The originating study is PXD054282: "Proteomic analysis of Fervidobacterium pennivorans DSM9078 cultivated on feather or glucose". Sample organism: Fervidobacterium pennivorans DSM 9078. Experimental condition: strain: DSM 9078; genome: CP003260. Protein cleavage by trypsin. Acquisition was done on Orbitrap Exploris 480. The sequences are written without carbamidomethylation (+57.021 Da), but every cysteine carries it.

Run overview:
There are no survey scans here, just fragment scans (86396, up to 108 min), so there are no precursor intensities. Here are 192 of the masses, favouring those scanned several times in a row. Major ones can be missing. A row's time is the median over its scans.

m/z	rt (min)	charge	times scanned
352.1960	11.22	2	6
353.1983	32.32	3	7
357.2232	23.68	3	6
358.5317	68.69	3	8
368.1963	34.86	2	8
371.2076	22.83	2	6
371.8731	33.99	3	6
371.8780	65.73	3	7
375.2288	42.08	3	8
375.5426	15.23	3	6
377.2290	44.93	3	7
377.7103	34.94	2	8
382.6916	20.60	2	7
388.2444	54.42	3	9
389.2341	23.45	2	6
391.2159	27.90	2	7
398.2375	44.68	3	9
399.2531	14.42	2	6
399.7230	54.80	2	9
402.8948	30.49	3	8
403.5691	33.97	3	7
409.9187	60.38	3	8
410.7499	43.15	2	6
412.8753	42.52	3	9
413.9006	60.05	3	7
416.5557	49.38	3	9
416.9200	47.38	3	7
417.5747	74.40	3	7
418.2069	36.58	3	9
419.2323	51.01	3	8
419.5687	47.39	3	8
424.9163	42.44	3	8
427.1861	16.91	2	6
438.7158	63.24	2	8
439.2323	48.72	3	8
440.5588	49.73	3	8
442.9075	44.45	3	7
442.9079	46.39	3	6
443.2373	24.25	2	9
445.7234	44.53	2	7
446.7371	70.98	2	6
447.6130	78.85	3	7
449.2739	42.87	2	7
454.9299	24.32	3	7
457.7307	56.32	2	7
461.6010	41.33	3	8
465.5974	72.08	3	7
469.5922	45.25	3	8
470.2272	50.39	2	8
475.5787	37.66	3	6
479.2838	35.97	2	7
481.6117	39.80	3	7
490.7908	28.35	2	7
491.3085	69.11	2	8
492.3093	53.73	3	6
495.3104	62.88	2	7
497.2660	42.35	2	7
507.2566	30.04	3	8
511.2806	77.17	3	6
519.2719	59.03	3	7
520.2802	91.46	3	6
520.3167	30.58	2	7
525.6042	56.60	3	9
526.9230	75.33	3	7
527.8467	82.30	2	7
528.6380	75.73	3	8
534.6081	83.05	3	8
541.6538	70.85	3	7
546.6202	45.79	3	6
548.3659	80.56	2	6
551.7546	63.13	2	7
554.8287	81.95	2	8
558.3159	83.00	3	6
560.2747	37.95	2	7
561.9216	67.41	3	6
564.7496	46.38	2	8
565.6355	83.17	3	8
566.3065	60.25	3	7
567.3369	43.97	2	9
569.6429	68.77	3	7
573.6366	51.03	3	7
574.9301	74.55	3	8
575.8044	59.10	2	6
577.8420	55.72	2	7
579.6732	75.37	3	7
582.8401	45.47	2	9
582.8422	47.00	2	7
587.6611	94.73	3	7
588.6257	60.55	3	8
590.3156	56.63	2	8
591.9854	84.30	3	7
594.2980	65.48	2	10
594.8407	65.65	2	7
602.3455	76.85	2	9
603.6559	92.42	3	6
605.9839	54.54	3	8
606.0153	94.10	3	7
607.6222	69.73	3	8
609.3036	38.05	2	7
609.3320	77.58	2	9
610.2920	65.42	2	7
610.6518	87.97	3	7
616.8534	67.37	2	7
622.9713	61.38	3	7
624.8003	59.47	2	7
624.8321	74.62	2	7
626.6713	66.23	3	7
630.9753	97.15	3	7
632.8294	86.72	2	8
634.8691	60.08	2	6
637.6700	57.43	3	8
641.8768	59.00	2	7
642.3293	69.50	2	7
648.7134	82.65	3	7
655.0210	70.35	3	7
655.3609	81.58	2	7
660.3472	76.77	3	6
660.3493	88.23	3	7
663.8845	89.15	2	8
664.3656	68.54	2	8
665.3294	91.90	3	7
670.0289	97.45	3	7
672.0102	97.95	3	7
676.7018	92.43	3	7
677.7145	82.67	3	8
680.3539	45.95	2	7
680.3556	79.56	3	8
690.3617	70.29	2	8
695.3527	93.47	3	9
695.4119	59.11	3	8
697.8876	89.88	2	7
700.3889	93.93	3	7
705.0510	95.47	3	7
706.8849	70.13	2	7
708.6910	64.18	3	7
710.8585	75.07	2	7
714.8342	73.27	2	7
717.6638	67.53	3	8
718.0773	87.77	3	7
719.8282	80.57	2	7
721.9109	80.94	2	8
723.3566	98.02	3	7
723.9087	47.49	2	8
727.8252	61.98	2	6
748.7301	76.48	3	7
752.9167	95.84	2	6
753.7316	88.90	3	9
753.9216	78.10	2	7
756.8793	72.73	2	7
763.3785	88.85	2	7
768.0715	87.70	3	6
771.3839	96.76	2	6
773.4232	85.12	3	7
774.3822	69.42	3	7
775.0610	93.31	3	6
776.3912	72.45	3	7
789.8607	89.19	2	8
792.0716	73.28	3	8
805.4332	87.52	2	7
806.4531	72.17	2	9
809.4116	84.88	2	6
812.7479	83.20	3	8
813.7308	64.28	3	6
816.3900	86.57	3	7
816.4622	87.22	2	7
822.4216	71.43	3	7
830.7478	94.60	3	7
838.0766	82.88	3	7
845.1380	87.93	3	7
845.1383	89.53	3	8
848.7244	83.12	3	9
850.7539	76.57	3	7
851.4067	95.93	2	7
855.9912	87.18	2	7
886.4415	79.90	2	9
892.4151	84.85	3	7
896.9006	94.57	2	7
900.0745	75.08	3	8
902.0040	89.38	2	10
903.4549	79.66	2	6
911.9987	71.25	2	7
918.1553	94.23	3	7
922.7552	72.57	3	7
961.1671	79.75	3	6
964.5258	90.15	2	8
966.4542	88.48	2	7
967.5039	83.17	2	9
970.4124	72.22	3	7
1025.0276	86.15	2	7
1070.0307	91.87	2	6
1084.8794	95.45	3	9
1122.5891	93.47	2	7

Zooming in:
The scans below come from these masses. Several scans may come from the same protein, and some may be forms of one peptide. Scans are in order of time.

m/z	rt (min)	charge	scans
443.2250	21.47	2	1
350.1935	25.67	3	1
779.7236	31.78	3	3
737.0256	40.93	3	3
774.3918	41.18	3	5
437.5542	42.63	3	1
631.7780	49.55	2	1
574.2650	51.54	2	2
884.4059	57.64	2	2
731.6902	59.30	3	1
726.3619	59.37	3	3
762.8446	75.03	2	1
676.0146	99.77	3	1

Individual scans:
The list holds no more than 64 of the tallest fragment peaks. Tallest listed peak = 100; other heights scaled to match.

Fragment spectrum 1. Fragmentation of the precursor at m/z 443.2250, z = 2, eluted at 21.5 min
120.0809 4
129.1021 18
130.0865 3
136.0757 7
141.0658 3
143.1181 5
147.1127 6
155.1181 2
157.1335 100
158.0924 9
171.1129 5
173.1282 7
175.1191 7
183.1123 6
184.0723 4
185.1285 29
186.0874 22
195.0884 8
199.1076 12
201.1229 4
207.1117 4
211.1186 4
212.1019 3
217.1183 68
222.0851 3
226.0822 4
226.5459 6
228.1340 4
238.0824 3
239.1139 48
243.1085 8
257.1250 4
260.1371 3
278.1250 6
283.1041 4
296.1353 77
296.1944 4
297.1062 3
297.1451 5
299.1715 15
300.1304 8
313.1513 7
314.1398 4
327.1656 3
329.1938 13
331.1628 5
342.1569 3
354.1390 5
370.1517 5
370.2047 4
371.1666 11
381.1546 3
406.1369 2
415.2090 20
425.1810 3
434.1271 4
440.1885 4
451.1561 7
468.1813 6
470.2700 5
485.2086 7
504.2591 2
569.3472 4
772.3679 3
Fragment annotation: {"y2 +PT": 217.1183, "y3 +N": 331.1628, "b2 +AI": 185.1285, "b3 +N": 299.1715, "b4 +A": 370.2047, "y2-H2O": 199.1076, "y3-H2O": 313.1513, "a2": 157.1335, "internal-NAG": 243.1085, "internal-AGQ": 257.1250, "internal-GQN": 300.1304, "internal-NAGQ": 371.1666}
Call: AINAGQNPT
Confidence: 0.98
Source protein: Carbohydrate ABC transporter substrate-binding protein, CUT1 family (Ferpe_0504, H9UAU9)

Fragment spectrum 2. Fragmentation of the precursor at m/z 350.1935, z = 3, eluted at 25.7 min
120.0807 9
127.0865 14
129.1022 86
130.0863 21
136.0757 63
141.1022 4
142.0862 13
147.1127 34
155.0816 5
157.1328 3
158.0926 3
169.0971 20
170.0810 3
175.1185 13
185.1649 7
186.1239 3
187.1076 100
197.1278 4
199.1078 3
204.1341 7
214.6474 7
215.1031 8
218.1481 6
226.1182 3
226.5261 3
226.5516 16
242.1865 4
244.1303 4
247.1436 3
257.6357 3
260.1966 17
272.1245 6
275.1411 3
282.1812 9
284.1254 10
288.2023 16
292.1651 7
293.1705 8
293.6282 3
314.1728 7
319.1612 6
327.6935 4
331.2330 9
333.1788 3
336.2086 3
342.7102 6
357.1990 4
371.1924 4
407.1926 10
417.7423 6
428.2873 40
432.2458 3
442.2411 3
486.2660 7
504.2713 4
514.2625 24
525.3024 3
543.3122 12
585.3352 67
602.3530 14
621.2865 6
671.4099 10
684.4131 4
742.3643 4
Fragment annotation: {"y1 +K": 147.1127, "y2 +L": 260.1966, "y3 +A": 331.2330, "y4 +P": 428.2873, "y4^2": 214.6474, "y5 +D": 543.3122, "y6 +K": 671.4099, "y6^2": 336.2086, "y7^2 +Y": 417.7423, "b2 +DV": 215.1031, "b5 +YKD": 621.2865, "y1-H2O": 129.1022, "y1-NH3": 130.0863, "y2-H2O": 242.1865, "y5-H2O": 525.3024, "y6-NH3^2": 327.6935, "a2": 187.1076, "internal-PA-CO": 141.1022, "internal-PA": 169.0971, "internal-KD": 244.1303, "internal-PAL": 282.1812, "internal-DPA": 284.1254, "internal-YK": 292.1651, "internal-YKD": 407.1926, "imm. Y": 136.0757}
Call: DVYKDPALK
Confidence: 0.99
Source protein: Carbohydrate ABC transporter substrate-binding protein, CUT1 family (Ferpe_0504, H9UAU9)

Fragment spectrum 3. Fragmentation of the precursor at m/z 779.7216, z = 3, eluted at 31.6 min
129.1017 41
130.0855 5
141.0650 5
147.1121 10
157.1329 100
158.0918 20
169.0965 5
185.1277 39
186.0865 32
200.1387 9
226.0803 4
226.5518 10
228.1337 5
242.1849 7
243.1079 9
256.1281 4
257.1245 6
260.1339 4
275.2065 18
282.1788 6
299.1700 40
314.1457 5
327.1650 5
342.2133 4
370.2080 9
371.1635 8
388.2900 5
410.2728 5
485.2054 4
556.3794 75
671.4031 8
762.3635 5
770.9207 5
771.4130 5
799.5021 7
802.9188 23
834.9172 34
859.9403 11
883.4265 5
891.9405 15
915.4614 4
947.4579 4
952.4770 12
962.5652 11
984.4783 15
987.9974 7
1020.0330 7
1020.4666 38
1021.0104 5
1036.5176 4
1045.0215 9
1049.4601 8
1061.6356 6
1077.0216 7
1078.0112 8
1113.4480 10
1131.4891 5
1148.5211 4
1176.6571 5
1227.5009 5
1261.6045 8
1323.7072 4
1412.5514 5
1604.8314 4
Relative to scan 1, the neutral mass is about 1451.71 Da heavier. The peaks in common include scan 1's b2, b3 and b4.
Fragment annotation: {"y1 +K": 147.1121, "y2 +K": 275.2065, "y3 +L": 388.2900, "y5 +PA": 556.3794, "y6 +D": 671.4031, "y7 +K": 799.5021, "y8 +Y": 962.5652, "y9 +V": 1061.6356, "y10 +D": 1176.6571, "y14^2": 834.9172, "y15^2 +N": 891.9405, "y17^2 +GQ": 984.4783, "y19^2 +NA": 1077.0216, "b2 +AI": 185.1277, "b3 +N": 299.1700, "b4 +A": 370.2080, "y1-H2O": 129.1017, "y1-NH3": 130.0855, "y14-CH4SO": 1604.8314, "y14-CH4SO^2": 802.9188, "y15-CH4SO^2": 859.9403, "y15-NH3^2": 883.4265, "y16-NH3^2": 947.4579, "y17-CH4SO^2": 952.4770, "y19-CH4SO^2": 1045.0215, "a2": 157.1329, "a4": 342.2133, "internal-NA-CO": 158.0918, "internal-PA": 169.0965, "internal-NA": 186.0865, "internal-IN-CO": 200.1387, "internal-IN": 228.1337, "internal-LK": 242.1849, "internal-QN": 243.1079, "internal-AGQ": 257.1245, "internal-PAL": 282.1788, "internal-NAGQ": 371.1635, "internal-PALK": 410.2728}
Call: AINAGQNPTM[+15.9949]M[+15.9949]DVYKDPALKK
Confidence: 0.99
Source protein: Carbohydrate ABC transporter substrate-binding protein, CUT1 family (Ferpe_0504, H9UAU9)

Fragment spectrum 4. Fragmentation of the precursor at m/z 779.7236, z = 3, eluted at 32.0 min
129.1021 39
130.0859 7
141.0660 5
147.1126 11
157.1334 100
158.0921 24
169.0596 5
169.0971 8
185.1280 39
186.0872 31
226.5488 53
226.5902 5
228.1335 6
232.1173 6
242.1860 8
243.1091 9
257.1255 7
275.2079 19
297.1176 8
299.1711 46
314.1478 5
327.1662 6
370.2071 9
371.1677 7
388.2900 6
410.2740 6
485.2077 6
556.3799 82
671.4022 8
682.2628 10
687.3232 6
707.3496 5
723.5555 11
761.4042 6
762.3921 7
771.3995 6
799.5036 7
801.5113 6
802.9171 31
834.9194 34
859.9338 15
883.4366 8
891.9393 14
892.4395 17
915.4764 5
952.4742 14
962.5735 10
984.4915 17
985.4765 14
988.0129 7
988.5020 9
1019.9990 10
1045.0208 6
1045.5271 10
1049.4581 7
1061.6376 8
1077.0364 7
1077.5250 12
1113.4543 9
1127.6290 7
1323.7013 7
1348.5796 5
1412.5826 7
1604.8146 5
The same precursor as scan 3 and at about the same time. Shared peaks include scan 3's y5, y6, y7, y8, y9, y14^2, y15^2 and y17^2.
Fragment annotation: {"y1 +K": 147.1126, "y2 +K": 275.2079, "y3 +L": 388.2900, "y5 +PA": 556.3799, "y6 +D": 671.4022, "y7 +K": 799.5036, "y8 +Y": 962.5735, "y9 +V": 1061.6376, "y11 +M[+15.9949]D": 1323.7013, "y14^2 +PTM[+15.9949]": 834.9194, "y15^2 +N": 891.9393, "y17^2 +GQ": 984.4915, "y18^2 +A": 1019.9990, "b2 +AI": 185.1280, "b3 +N": 299.1711, "b4 +A": 370.2071, "y1-H2O": 129.1021, "y1-NH3": 130.0859, "y14-CH4SO^2": 802.9171, "y15-NH3^2": 883.4366, "a2": 157.1334, "internal-NA-CO": 158.0921, "internal-PA": 169.0971, "internal-NA": 186.0872, "internal-IN": 228.1335, "internal-LK": 242.1860, "internal-QN": 243.1091, "internal-AGQ": 257.1255, "internal-NAGQ": 371.1677, "internal-PALK": 410.2740, "y15^2+i": 892.4395}
Call: AINAGQNPTM[+15.9949]M[+15.9949]DVYKDPALKK
Confidence: 0.99
Source protein: Carbohydrate ABC transporter substrate-binding protein, CUT1 family (Ferpe_0504, H9UAU9)

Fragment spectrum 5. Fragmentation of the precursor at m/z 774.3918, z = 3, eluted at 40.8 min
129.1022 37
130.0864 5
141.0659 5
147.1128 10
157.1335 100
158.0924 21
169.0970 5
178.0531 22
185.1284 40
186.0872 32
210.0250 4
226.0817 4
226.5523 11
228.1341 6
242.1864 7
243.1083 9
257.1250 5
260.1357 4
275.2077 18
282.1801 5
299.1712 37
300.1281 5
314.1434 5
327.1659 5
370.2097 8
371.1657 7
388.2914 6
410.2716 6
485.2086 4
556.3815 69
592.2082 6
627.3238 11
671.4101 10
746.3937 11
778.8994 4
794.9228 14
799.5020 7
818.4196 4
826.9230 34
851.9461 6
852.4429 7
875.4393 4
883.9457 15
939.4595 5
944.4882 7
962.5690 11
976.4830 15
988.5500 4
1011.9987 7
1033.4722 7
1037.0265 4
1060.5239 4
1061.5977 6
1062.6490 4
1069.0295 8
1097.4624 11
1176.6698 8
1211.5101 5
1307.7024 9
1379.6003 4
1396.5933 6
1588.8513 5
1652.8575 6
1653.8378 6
Compared with scan 3, this peptide measures about 15.99 Da lighter. Recurring here: that scan's y1, y2, y3, y5, y6, y7, y8 and y10. Moved by the same mass, divided by the ion's charge: that scan's y14^2 to 826.9230, y15^2 to 883.9457, y17^2 to 976.4830, y19^2 to 1069.0295.
Fragment annotation: {"y1 +K": 147.1128, "y2 +K": 275.2077, "y3 +L": 388.2914, "y5 +PA": 556.3815, "y6 +D": 671.4101, "y7 +K": 799.5020, "y8 +Y": 962.5690, "y10 +DV": 1176.6698, "y11 +M": 1307.7024, "y14^2 +PTM[+15.9949]": 826.9230, "y15^2 +N": 883.9457, "y17^2 +GQ": 976.4830, "y18^2 +A": 1011.9987, "y19^2 +N": 1069.0295, "b2 +AI": 185.1284, "b3 +N": 299.1712, "b4 +A": 370.2097, "y1-H2O": 129.1022, "y1-NH3": 130.0864, "y14-CH4SO^2": 794.9228, "y15-CH4SO^2": 851.9461, "y15-NH3^2": 875.4393, "y16-NH3^2": 939.4595, "y17-CH4SO^2": 944.4882, "y19-CH4SO^2": 1037.0265, "a2": 157.1335, "internal-NA-CO": 158.0924, "internal-PA": 169.0970, "internal-NA": 186.0872, "internal-IN": 228.1341, "internal-LK": 242.1864, "internal-QN": 243.1083, "internal-AGQ": 257.1250, "internal-PAL": 282.1801, "internal-GQN": 300.1281, "internal-NAGQ": 371.1657, "internal-PTM[+15.9949]MD": 592.2082, "y15-CH4SO^2+i": 852.4429}
Call: AINAGQNPTM[+15.9949]MDVYKDPALKK
Confidence: 0.90
Competing matches: AINAGQNPTMM[+15.9949]DVYKDPALKK (0.10)
These differ only in where the modification sits.
Source protein: Carbohydrate ABC transporter substrate-binding protein, CUT1 family (Ferpe_0504, H9UAU9)

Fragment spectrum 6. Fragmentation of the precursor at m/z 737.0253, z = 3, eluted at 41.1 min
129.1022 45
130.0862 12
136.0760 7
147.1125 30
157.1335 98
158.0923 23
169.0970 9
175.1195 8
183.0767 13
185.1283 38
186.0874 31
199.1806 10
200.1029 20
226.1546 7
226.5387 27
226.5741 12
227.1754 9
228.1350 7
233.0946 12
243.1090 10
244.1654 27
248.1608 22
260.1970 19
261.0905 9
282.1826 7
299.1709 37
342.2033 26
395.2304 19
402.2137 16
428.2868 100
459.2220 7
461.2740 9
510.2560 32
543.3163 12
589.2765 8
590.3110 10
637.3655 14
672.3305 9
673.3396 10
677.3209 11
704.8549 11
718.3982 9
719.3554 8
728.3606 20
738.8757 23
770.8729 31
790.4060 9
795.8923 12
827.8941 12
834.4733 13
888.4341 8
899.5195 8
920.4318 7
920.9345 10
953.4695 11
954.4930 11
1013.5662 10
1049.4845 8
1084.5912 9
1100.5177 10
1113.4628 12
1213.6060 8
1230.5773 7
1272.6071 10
Against scan 5, the neutral mass is about 112.10 Da lighter. The peaks in common include scan 5's b2, b3 and y1. Shifted by that mass, divided by the ion's charge: that scan's y14^2 to 770.8729 (y13^2 here), y15^2 to 827.8941 (y14^2 here), y17^2 to 920.4318 (y16^2 here).
Fragment annotation: {"y1 +K": 147.1125, "y2 +L": 260.1970, "y4 +PA": 428.2868, "y5 +D": 543.3163, "y7 +YK": 834.4733, "y13^2": 770.8729, "y14^2 +N": 827.8941, "y16^2 +GQ": 920.4318, "b2 +AI": 185.1283, "b3 +N": 299.1709, "y1-H2O": 129.1022, "y1-NH3": 130.0862, "y13-CH4SO^2": 738.8757, "y14-CH4SO^2": 795.8923, "y16-CH4SO^2": 888.4341, "a2": 157.1335, "internal-NAG": 243.1090, "internal-PAL": 282.1826, "imm. Y": 136.0760, "y16^2+i": 920.9345}
Call: AINAGQNPTM[+15.9949]M[+15.9949]DVYKDPALK
Confidence: 0.99
Source protein: Carbohydrate ABC transporter substrate-binding protein, CUT1 family (Ferpe_0504, H9UAU9)

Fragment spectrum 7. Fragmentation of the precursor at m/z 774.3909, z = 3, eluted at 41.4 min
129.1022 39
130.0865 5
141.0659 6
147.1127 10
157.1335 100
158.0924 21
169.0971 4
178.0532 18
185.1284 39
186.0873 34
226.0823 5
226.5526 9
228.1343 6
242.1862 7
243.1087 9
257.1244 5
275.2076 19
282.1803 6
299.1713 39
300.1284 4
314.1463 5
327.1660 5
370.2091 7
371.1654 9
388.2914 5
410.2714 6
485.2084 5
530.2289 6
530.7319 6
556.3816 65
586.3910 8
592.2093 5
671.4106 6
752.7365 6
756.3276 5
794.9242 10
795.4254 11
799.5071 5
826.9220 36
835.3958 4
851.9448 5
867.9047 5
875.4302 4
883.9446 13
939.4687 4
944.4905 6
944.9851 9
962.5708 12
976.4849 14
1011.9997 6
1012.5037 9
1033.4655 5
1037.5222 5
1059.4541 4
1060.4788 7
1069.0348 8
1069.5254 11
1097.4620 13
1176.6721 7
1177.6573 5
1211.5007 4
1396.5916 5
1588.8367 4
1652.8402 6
Same precursor as scan 5. A modification may sit on another residue here, which would move the fragments between the two sites. Shared peaks include scan 5's y6, y7, y8, y10, y14^2, y15^2, y17^2 and y18^2.
Fragment annotation: {"y1 +K": 147.1127, "y2 +K": 275.2076, "y3 +L": 388.2914, "y5 +PA": 556.3816, "y6 +D": 671.4106, "y7 +K": 799.5071, "y8 +Y": 962.5708, "y10 +DV": 1176.6721, "y14": 1652.8402, "y14^2": 826.9220, "y15^2 +N": 883.9446, "y17^2 +GQ": 976.4849, "y18^2 +A": 1011.9997, "b2 +AI": 185.1284, "b3 +N": 299.1713, "b4 +A": 370.2091, "y1-H2O": 129.1022, "y1-NH3": 130.0865, "y14-CH4SO": 1588.8367, "y14-CH4SO^2": 794.9242, "y15-CH4SO^2": 851.9448, "y15-NH3^2": 875.4302, "y16-NH3^2": 939.4687, "y17-CH4SO^2": 944.4905, "a2": 157.1335, "internal-NA-CO": 158.0924, "internal-PA": 169.0971, "internal-NA": 186.0873, "internal-IN": 228.1343, "internal-LK": 242.1862, "internal-QN": 243.1087, "internal-AGQ": 257.1244, "internal-PAL": 282.1803, "internal-GQN": 300.1284, "internal-NAGQ": 371.1654, "internal-PTMM[+15.9949]D": 592.2093, "y14-CH4SO^2+i": 795.4254, "y17-CH4SO^2+i": 944.9851, "y18^2+i": 1012.5037}
Call: AINAGQNPTMM[+15.9949]DVYKDPALKK
Confidence: 0.60
Competing matches: AINAGQNPTM[+15.9949]MDVYKDPALKK (0.40)
These differ only in where the modification sits.
Source protein: Carbohydrate ABC transporter substrate-binding protein, CUT1 family (Ferpe_0504, H9UAU9)

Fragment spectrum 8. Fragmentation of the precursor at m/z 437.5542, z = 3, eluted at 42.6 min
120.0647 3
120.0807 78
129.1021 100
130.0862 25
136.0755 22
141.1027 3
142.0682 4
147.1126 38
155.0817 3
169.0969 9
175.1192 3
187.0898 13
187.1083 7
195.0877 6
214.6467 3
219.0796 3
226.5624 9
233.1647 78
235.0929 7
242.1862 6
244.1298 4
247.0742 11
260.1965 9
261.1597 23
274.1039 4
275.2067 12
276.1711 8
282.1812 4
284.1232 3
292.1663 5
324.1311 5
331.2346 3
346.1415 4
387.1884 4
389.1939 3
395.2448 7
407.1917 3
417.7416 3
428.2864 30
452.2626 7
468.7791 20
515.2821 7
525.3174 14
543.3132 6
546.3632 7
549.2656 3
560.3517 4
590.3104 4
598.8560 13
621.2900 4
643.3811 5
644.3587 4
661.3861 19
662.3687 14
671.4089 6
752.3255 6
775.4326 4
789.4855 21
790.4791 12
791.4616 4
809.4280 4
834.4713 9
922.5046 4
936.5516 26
Compared with scan 2, this peptide measures about 262.08 Da heavier. The peaks in common include scan 2's y1, y2, y3, y4, y4^2, y5, y6 and y7^2.
Fragment annotation: {"y1 +K": 147.1126, "y2 +L": 260.1965, "y3 +A": 331.2346, "y4 +P": 428.2864, "y4^2": 214.6467, "y5 +D": 543.3132, "y6 +K": 671.4089, "y7 +Y": 834.4713, "y7^2": 417.7416, "y10^2 +MDV": 590.3104, "y1-H2O": 129.1021, "y1-NH3": 130.0862, "y2-H2O": 242.1862, "a2": 235.0929, "internal-PAL": 282.1812, "internal-DPA": 284.1232, "internal-MDV": 346.1415, "internal-YKD": 407.1917, "imm. Y": 136.0755}
Call: MMDVYKDPALK
Confidence: 0.99
Source protein: Carbohydrate ABC transporter substrate-binding protein, CUT1 family (Ferpe_0504, H9UAU9)

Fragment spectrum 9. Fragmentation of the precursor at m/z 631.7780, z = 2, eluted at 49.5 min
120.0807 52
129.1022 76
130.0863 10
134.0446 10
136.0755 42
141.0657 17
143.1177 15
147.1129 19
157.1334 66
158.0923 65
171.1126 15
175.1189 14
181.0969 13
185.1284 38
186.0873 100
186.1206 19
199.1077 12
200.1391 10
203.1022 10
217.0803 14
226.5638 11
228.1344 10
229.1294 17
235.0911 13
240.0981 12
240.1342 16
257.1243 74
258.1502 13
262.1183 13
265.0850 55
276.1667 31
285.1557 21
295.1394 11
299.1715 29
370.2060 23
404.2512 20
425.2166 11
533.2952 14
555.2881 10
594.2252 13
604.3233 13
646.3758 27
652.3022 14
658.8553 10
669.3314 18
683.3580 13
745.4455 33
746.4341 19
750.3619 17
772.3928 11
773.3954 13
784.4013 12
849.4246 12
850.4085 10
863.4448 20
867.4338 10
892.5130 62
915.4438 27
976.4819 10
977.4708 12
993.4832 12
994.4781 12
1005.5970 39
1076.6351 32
Compared with scan 1, this peptide measures about 377.11 Da heavier. Shared peaks include scan 1's b2, b3 and b4. Moved by the same mass: that scan's y2 to 594.2252 (y5 here).
Fragment annotation: {"y1 +D": 134.0446, "y2 +M": 265.0850, "y5 +PTM": 594.2252, "b2 +AI": 185.1284, "b3 +N": 299.1715, "b4 +A": 370.2060, "b6 +GQ": 555.2881, "b7 +N": 669.3314, "b9 +PT": 867.4338, "b7-NH3": 652.3022, "b9-H2O": 849.4246, "b9-NH3": 850.4085, "a2": 157.1334, "internal-AGQ": 257.1243}
Call: AINAGQNPTMMD
Confidence: 0.99
Source protein: Carbohydrate ABC transporter substrate-binding protein, CUT1 family (Ferpe_0504, H9UAU9)

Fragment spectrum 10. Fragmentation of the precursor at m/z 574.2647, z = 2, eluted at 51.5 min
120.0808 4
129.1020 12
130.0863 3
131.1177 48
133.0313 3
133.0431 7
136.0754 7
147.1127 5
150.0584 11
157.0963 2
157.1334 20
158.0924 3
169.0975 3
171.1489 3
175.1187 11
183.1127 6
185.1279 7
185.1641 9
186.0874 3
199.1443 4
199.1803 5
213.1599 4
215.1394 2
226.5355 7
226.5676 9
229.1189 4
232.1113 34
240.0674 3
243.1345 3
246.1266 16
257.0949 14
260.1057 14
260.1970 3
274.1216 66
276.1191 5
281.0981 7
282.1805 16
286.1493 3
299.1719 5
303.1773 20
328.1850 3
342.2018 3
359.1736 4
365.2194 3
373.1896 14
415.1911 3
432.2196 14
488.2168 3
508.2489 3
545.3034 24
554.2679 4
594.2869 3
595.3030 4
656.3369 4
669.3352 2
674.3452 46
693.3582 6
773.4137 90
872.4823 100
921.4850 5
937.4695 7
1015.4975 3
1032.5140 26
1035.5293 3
Relative to scan 9, the neutral mass is about 115.03 Da lighter. The peaks in common include that scan's b2, b3 and b7. Moved by the same mass: scan 9's y2 to 150.0584 (y1 here).
Fragment annotation: {"y1 +M": 150.0584, "y2 +M": 281.0981, "b2 +AI": 185.1279, "b3 +N": 299.1719, "b7": 669.3352, "a2": 157.1334}
Call: AINAGQNPTMM
Confidence: 0.65
Source protein: Carbohydrate ABC transporter substrate-binding protein, CUT1 family (Ferpe_0504, H9UAU9), if the peptide is right

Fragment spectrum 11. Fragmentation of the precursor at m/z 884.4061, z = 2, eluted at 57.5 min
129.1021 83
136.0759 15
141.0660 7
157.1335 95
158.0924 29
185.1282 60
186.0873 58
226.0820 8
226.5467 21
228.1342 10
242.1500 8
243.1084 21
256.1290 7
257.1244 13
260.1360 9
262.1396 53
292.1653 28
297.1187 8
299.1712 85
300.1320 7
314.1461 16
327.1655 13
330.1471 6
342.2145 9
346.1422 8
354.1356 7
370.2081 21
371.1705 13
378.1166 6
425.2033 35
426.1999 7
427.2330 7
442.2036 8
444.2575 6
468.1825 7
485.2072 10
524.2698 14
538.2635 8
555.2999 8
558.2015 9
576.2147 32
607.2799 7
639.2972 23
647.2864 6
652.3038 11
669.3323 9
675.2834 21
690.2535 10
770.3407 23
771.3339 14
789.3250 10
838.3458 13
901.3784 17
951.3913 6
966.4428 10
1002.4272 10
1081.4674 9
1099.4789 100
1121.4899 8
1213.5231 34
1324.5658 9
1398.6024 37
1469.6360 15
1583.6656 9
Relative to scan 9, this peptide measures about 505.26 Da heavier. The peaks in common include scan 9's b2, b3, b4 and b7. Shifted by that mass: that scan's y1 to 639.2972 (y5 here), y2 to 770.3407 (y6 here), y5 to 1099.4789 (y9 here).
Fragment annotation: {"y2 +KD": 262.1396, "y3 +Y": 425.2033, "y4 +V": 524.2698, "y5 +D": 639.2972, "y6 +M": 770.3407, "y7 +M": 901.3784, "y8 +T": 1002.4272, "y9 +P": 1099.4789, "y10 +N": 1213.5231, "y12 +GQ": 1398.6024, "y13 +A": 1469.6360, "b2 +AI": 185.1282, "b3 +N": 299.1712, "b4 +A": 370.2081, "b5 +G": 427.2330, "b7 +QN": 669.3323, "y9-H2O": 1081.4674, "y11-NH3": 1324.5658, "b6-NH3": 538.2635, "b7-NH3": 652.3038, "a2": 157.1335, "a4": 342.2145, "internal-NA-CO": 158.0924, "internal-NA": 186.0873, "internal-IN": 228.1342, "internal-QN": 243.1084, "internal-AGQ": 257.1244, "internal-YK": 292.1653, "internal-GQN": 300.1320, "internal-PTM": 330.1471, "internal-MDV": 346.1422, "internal-MMD": 378.1166, "internal-PTMMD": 576.2147, "internal-PTMMDV": 675.2834, "imm. Y": 136.0759}
Call: AINAGQNPTMMDVYKD
Confidence: 0.99
Source protein: Carbohydrate ABC transporter substrate-binding protein, CUT1 family (Ferpe_0504, H9UAU9)

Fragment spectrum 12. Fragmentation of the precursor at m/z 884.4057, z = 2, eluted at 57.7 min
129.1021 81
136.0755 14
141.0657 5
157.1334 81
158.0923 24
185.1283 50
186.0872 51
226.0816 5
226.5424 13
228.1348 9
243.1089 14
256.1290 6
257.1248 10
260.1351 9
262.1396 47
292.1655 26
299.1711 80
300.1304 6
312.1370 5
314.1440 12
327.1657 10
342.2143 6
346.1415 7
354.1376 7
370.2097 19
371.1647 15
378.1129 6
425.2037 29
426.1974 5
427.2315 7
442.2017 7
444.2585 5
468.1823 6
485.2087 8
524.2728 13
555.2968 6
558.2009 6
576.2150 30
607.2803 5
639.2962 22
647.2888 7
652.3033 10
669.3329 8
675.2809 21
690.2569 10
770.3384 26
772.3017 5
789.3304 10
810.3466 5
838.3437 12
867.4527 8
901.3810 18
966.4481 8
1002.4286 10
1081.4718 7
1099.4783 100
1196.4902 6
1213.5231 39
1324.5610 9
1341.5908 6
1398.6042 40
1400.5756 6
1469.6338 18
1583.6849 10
Same precursor as scan 11 and at about the same time. Shared peaks include scan 11's y5, y6, y7, y8, y9, y10, y12 and y13.
Fragment annotation: {"y2 +KD": 262.1396, "y3 +Y": 425.2037, "y4 +V": 524.2728, "y5 +D": 639.2962, "y6 +M": 770.3384, "y7 +M": 901.3810, "y8 +T": 1002.4286, "y9 +P": 1099.4783, "y10 +N": 1213.5231, "y11 +Q": 1341.5908, "y12 +G": 1398.6042, "y13 +A": 1469.6338, "y14 +N": 1583.6849, "b2 +AI": 185.1283, "b3 +N": 299.1711, "b4 +A": 370.2097, "b5 +G": 427.2315, "b6 +Q": 555.2968, "b7 +N": 669.3329, "y9-H2O": 1081.4718, "y10-NH3": 1196.4902, "y11-NH3": 1324.5610, "b7-NH3": 652.3033, "a2": 157.1334, "a4": 342.2143, "internal-NA-CO": 158.0923, "internal-NA": 186.0872, "internal-IN": 228.1348, "internal-QN": 243.1089, "internal-AGQ": 257.1248, "internal-YK": 292.1655, "internal-GQN": 300.1304, "internal-MDV": 346.1415, "internal-NAGQ": 371.1647, "internal-MMD": 378.1129, "internal-PTMMD": 576.2150, "internal-PTMMDV": 675.2809, "imm. Y": 136.0755}
Call: AINAGQNPTMMDVYKD
Confidence: 0.99
Source protein: Carbohydrate ABC transporter substrate-binding protein, CUT1 family (Ferpe_0504, H9UAU9)

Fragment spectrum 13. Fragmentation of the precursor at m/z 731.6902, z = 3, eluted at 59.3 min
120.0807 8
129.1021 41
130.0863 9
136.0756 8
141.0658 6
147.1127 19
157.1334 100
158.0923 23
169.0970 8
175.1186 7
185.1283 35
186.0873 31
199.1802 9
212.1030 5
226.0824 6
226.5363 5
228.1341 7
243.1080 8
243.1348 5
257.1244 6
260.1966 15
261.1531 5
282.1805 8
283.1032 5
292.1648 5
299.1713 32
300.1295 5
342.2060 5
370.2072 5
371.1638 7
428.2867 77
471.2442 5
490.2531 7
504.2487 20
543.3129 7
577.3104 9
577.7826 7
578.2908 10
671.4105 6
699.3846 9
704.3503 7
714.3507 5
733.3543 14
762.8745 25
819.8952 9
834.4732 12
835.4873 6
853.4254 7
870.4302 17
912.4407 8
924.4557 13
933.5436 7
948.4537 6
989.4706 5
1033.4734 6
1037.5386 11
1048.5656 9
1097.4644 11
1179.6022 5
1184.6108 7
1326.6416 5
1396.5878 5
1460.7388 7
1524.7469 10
Against scan 6, this peptide measures about 16.01 Da lighter. The peaks in common include that scan's b2, b3, y1, y2, y4, y5 and y7. Moved by the same mass, divided by the ion's charge: scan 6's y13^2 to 762.8745, y14^2 to 819.8952, y16^2 to 912.4407.
Fragment annotation: {"y1 +K": 147.1127, "y2 +L": 260.1966, "y4 +PA": 428.2867, "y5 +D": 543.3129, "y6 +K": 671.4105, "y7 +Y": 834.4732, "y8 +V": 933.5436, "y9 +D": 1048.5656, "y10 +M": 1179.6022, "y11 +M[+15.9949]": 1326.6416, "y12^2 +T": 714.3507, "y13 +P": 1524.7469, "y13^2": 762.8745, "y14^2 +N": 819.8952, "y16^2 +GQ": 912.4407, "b2 +AI": 185.1283, "b3 +N": 299.1713, "b4 +A": 370.2072, "y1-H2O": 129.1021, "y1-NH3": 130.0863, "y13-CH4SO": 1460.7388, "a2": 157.1334, "internal-NA-CO": 158.0923, "internal-PA": 169.0970, "internal-NA": 186.0873, "internal-NP": 212.1030, "internal-IN": 228.1341, "internal-QN": 243.1080, "internal-AGQ": 257.1244, "internal-PAL": 282.1805, "internal-YK": 292.1648, "internal-GQN": 300.1295, "internal-YKDP": 504.2487, "imm. Y": 136.0756}
Call: AINAGQNPTM[+15.9949]MDVYKDPALK
Confidence: 0.90
Competing matches: AINAGQNPTMM[+15.9949]DVYKDPALK (0.10)
These differ only in where the modification sits.
Source protein: Carbohydrate ABC transporter substrate-binding protein, CUT1 family (Ferpe_0504, H9UAU9)
Likely co-fragmented peptide: RIVEENEHFIAFEPYAAR (3+, m/z 731.04): y1 175.1186, y5 577.3104, y7 853.4254, b7 870.4302, y8 924.4557, y9 1037.5386, y10 1184.6108

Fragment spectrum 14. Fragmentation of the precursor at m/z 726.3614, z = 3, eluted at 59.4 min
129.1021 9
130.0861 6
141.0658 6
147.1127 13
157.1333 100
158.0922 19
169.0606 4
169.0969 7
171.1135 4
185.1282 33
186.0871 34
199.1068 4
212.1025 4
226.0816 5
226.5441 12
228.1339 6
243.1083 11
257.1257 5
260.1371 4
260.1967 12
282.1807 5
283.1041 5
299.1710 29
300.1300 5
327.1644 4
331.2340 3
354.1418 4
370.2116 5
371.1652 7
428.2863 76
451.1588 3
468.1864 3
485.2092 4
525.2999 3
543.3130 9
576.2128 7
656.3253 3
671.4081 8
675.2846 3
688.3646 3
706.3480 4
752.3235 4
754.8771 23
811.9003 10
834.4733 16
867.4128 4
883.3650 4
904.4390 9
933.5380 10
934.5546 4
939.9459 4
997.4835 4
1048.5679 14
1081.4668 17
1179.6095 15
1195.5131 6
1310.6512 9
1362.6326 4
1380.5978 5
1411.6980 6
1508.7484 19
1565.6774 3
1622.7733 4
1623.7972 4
Compared with scan 13, the neutral mass is about 15.99 Da lighter. Shared peaks include that scan's y2, y4, y5, y6, y7, y8, y9 and y10. Moved by the same mass, divided by the ion's charge: scan 13's y11 to 1310.6512, y12^2 to 706.3480, y13 to 1508.7484, y13^2 to 754.8771, y14^2 to 811.9003.
Fragment annotation: {"y1 +K": 147.1127, "y2 +L": 260.1967, "y3 +A": 331.2340, "y4 +P": 428.2863, "y5 +D": 543.3130, "y6 +K": 671.4081, "y7 +Y": 834.4733, "y8 +V": 933.5380, "y9 +D": 1048.5679, "y10 +M": 1179.6095, "y11 +M": 1310.6512, "y12 +T": 1411.6980, "y12^2": 706.3480, "y13 +P": 1508.7484, "y13^2": 754.8771, "y14^2 +N": 811.9003, "y16^2 +GQ": 904.4390, "b2 +AI": 185.1282, "b3 +N": 299.1710, "b4 +A": 370.2116, "y1-H2O": 129.1021, "y1-NH3": 130.0861, "y5-H2O": 525.2999, "y15-NH3^2": 867.4128, "a2": 157.1333, "internal-NA-CO": 158.0922, "internal-PA": 169.0969, "internal-PT-CO": 171.1135, "internal-NA": 186.0871, "internal-PT": 199.1068, "internal-NP": 212.1025, "internal-IN": 228.1339, "internal-QN": 243.1083, "internal-AGQ": 257.1257, "internal-PAL": 282.1807, "internal-GQN": 300.1300, "internal-NAGQ": 371.1652, "internal-PTMMD": 576.2128, "internal-PTMMDV": 675.2846}
Call: AINAGQNPTMMDVYKDPALK
Confidence: 0.99
Source protein: Carbohydrate ABC transporter substrate-binding protein, CUT1 family (Ferpe_0504, H9UAU9)

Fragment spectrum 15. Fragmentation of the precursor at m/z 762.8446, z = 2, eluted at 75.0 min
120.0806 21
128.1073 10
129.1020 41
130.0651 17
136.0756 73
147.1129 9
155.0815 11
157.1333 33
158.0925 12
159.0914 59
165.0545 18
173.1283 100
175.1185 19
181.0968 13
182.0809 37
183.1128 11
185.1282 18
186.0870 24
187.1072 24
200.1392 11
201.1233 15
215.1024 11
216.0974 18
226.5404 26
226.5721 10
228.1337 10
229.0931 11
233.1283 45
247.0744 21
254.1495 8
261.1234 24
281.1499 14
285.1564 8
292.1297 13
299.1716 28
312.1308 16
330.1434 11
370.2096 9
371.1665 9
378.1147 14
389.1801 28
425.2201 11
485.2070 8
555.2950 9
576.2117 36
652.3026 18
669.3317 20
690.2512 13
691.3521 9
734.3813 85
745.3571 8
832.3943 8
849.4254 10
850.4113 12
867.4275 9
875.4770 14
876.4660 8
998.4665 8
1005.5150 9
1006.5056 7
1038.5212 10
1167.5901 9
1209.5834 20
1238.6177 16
Compared with scan 12, this peptide measures about 243.12 Da lighter. Shared peaks include that scan's b2, b3, b4, b6 and b7. Moved by the same mass: that scan's y3 to 182.0809 (y1 here), y4 to 281.1499 (y2 here).
Fragment annotation: {"y1 +Y": 182.0809, "y2 +V": 281.1499, "b2 +AI": 185.1282, "b3 +N": 299.1716, "b4 +A": 370.2096, "b6 +GQ": 555.2950, "b7 +N": 669.3317, "b9 +PT": 867.4275, "b10 +M": 998.4665, "b7-NH3": 652.3026, "b9-H2O": 849.4254, "b9-NH3": 850.4113, "a2": 157.1333, "internal-NAGQ": 371.1665, "internal-MMD": 378.1147, "internal-PTMMD": 576.2117, "imm. Y": 136.0756}
Call: AINAGQNPTMMDVY
Confidence: 0.99
Source protein: Carbohydrate ABC transporter substrate-binding protein, CUT1 family (Ferpe_0504, H9UAU9)

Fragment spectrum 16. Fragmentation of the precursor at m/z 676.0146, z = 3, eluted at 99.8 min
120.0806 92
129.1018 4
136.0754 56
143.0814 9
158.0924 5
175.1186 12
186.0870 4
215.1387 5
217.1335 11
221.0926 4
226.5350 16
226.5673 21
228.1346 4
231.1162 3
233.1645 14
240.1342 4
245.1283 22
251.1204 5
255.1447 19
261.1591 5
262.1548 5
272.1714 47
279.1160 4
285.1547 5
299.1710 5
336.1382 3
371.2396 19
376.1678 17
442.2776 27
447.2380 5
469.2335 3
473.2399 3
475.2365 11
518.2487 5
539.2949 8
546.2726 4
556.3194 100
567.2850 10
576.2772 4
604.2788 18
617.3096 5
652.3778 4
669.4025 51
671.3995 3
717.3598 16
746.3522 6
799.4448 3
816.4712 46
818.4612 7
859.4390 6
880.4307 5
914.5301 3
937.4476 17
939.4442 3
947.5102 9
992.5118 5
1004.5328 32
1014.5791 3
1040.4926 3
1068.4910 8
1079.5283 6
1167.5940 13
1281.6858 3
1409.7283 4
Fragment annotation: {"y1 +R": 175.1186, "y2 +P": 272.1714, "y3 +V": 371.2396, "y4 +A": 442.2776, "y5 +N": 556.3194, "y6 +I": 669.4025, "y7 +F": 816.4712, "y8 +M": 947.5102, "y9 +G": 1004.5328, "y10 +Y": 1167.5940, "y12 +EL": 1409.7283, "b2 +AA": 143.0814, "b3 +P": 240.1342, "b6 +FMV": 617.3096, "b7 +E": 746.3522, "b8 +L": 859.4390, "b10 +YG": 1079.5283, "y1-NH3": 158.0924, "y2-NH3": 255.1447, "y5-NH3": 539.2949, "y6-NH3": 652.3778, "y7-NH3": 799.4448, "internal-NA": 186.0870, "internal-PF-CO": 217.1335, "internal-YG": 221.0926, "internal-IN": 228.1346, "internal-MV": 231.1162, "internal-FI-CO": 233.1645, "internal-PF": 245.1283, "internal-FM-CO": 251.1204, "internal-FI": 261.1591, "internal-FM": 279.1160, "internal-NAV": 285.1547, "internal-INA": 299.1710, "internal-GMF": 336.1382, "internal-PFM": 376.1678, "internal-MVEL": 473.2399, "internal-PFMV": 475.2365, "internal-PFMVE": 604.2788, "internal-PFMVEL": 717.3598, "imm. F": 120.0806, "imm. Y": 136.0754}
Call: AAPFMVELYGMFINAVPR
Confidence: 0.99
Source protein: Carbohydrate ABC transporter substrate-binding protein, CUT1 family (Ferpe_0504, H9UAU9)

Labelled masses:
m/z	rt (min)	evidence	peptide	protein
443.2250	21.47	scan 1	AINAGQNPT	Carbohydrate ABC transporter substrate-binding protein, CUT1 family (H9UAU9)
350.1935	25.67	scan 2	DVYKDPALK	Carbohydrate ABC transporter substrate-binding protein, CUT1 family (H9UAU9)
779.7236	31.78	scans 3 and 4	AINAGQNPTM[+15.9949]M[+15.9949]DVYKDPALKK	Carbohydrate ABC transporter substrate-binding protein, CUT1 family (H9UAU9)
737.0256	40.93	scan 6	AINAGQNPTM[+15.9949]M[+15.9949]DVYKDPALK	Carbohydrate ABC transporter substrate-binding protein, CUT1 family (H9UAU9)
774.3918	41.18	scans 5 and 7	AINAGQNPTM[+15.9949]MDVYKDPALKK (site uncertain)	Carbohydrate ABC transporter substrate-binding protein, CUT1 family (H9UAU9)
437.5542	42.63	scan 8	MMDVYKDPALK	Carbohydrate ABC transporter substrate-binding protein, CUT1 family (H9UAU9)
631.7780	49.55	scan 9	AINAGQNPTMMD	Carbohydrate ABC transporter substrate-binding protein, CUT1 family (H9UAU9)
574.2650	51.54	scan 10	AINAGQNPTMM (uncertain)	Carbohydrate ABC transporter substrate-binding protein, CUT1 family (H9UAU9), if the peptide is right
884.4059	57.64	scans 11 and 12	AINAGQNPTMMDVYKD	Carbohydrate ABC transporter substrate-binding protein, CUT1 family (H9UAU9)
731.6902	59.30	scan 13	AINAGQNPTM[+15.9949]MDVYKDPALK (site uncertain)	Carbohydrate ABC transporter substrate-binding protein, CUT1 family (H9UAU9)
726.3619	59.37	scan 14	AINAGQNPTMMDVYKDPALK	Carbohydrate ABC transporter substrate-binding protein, CUT1 family (H9UAU9)
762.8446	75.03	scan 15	AINAGQNPTMMDVY	Carbohydrate ABC transporter substrate-binding protein, CUT1 family (H9UAU9)
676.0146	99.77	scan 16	AAPFMVELYGMFINAVPR	Carbohydrate ABC transporter substrate-binding protein, CUT1 family (H9UAU9)

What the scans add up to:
- Scans 1, 2, 3, 4, 5, 6, 7, 8, 9, 11, 12, 13, 14, 15 and 16: 9 peptides of Carbohydrate ABC transporter substrate-binding protein, CUT1 family (Ferpe_0504, H9UAU9). These scans cover residues 334-372 of its 416 residues. Scan 10 may belong here too.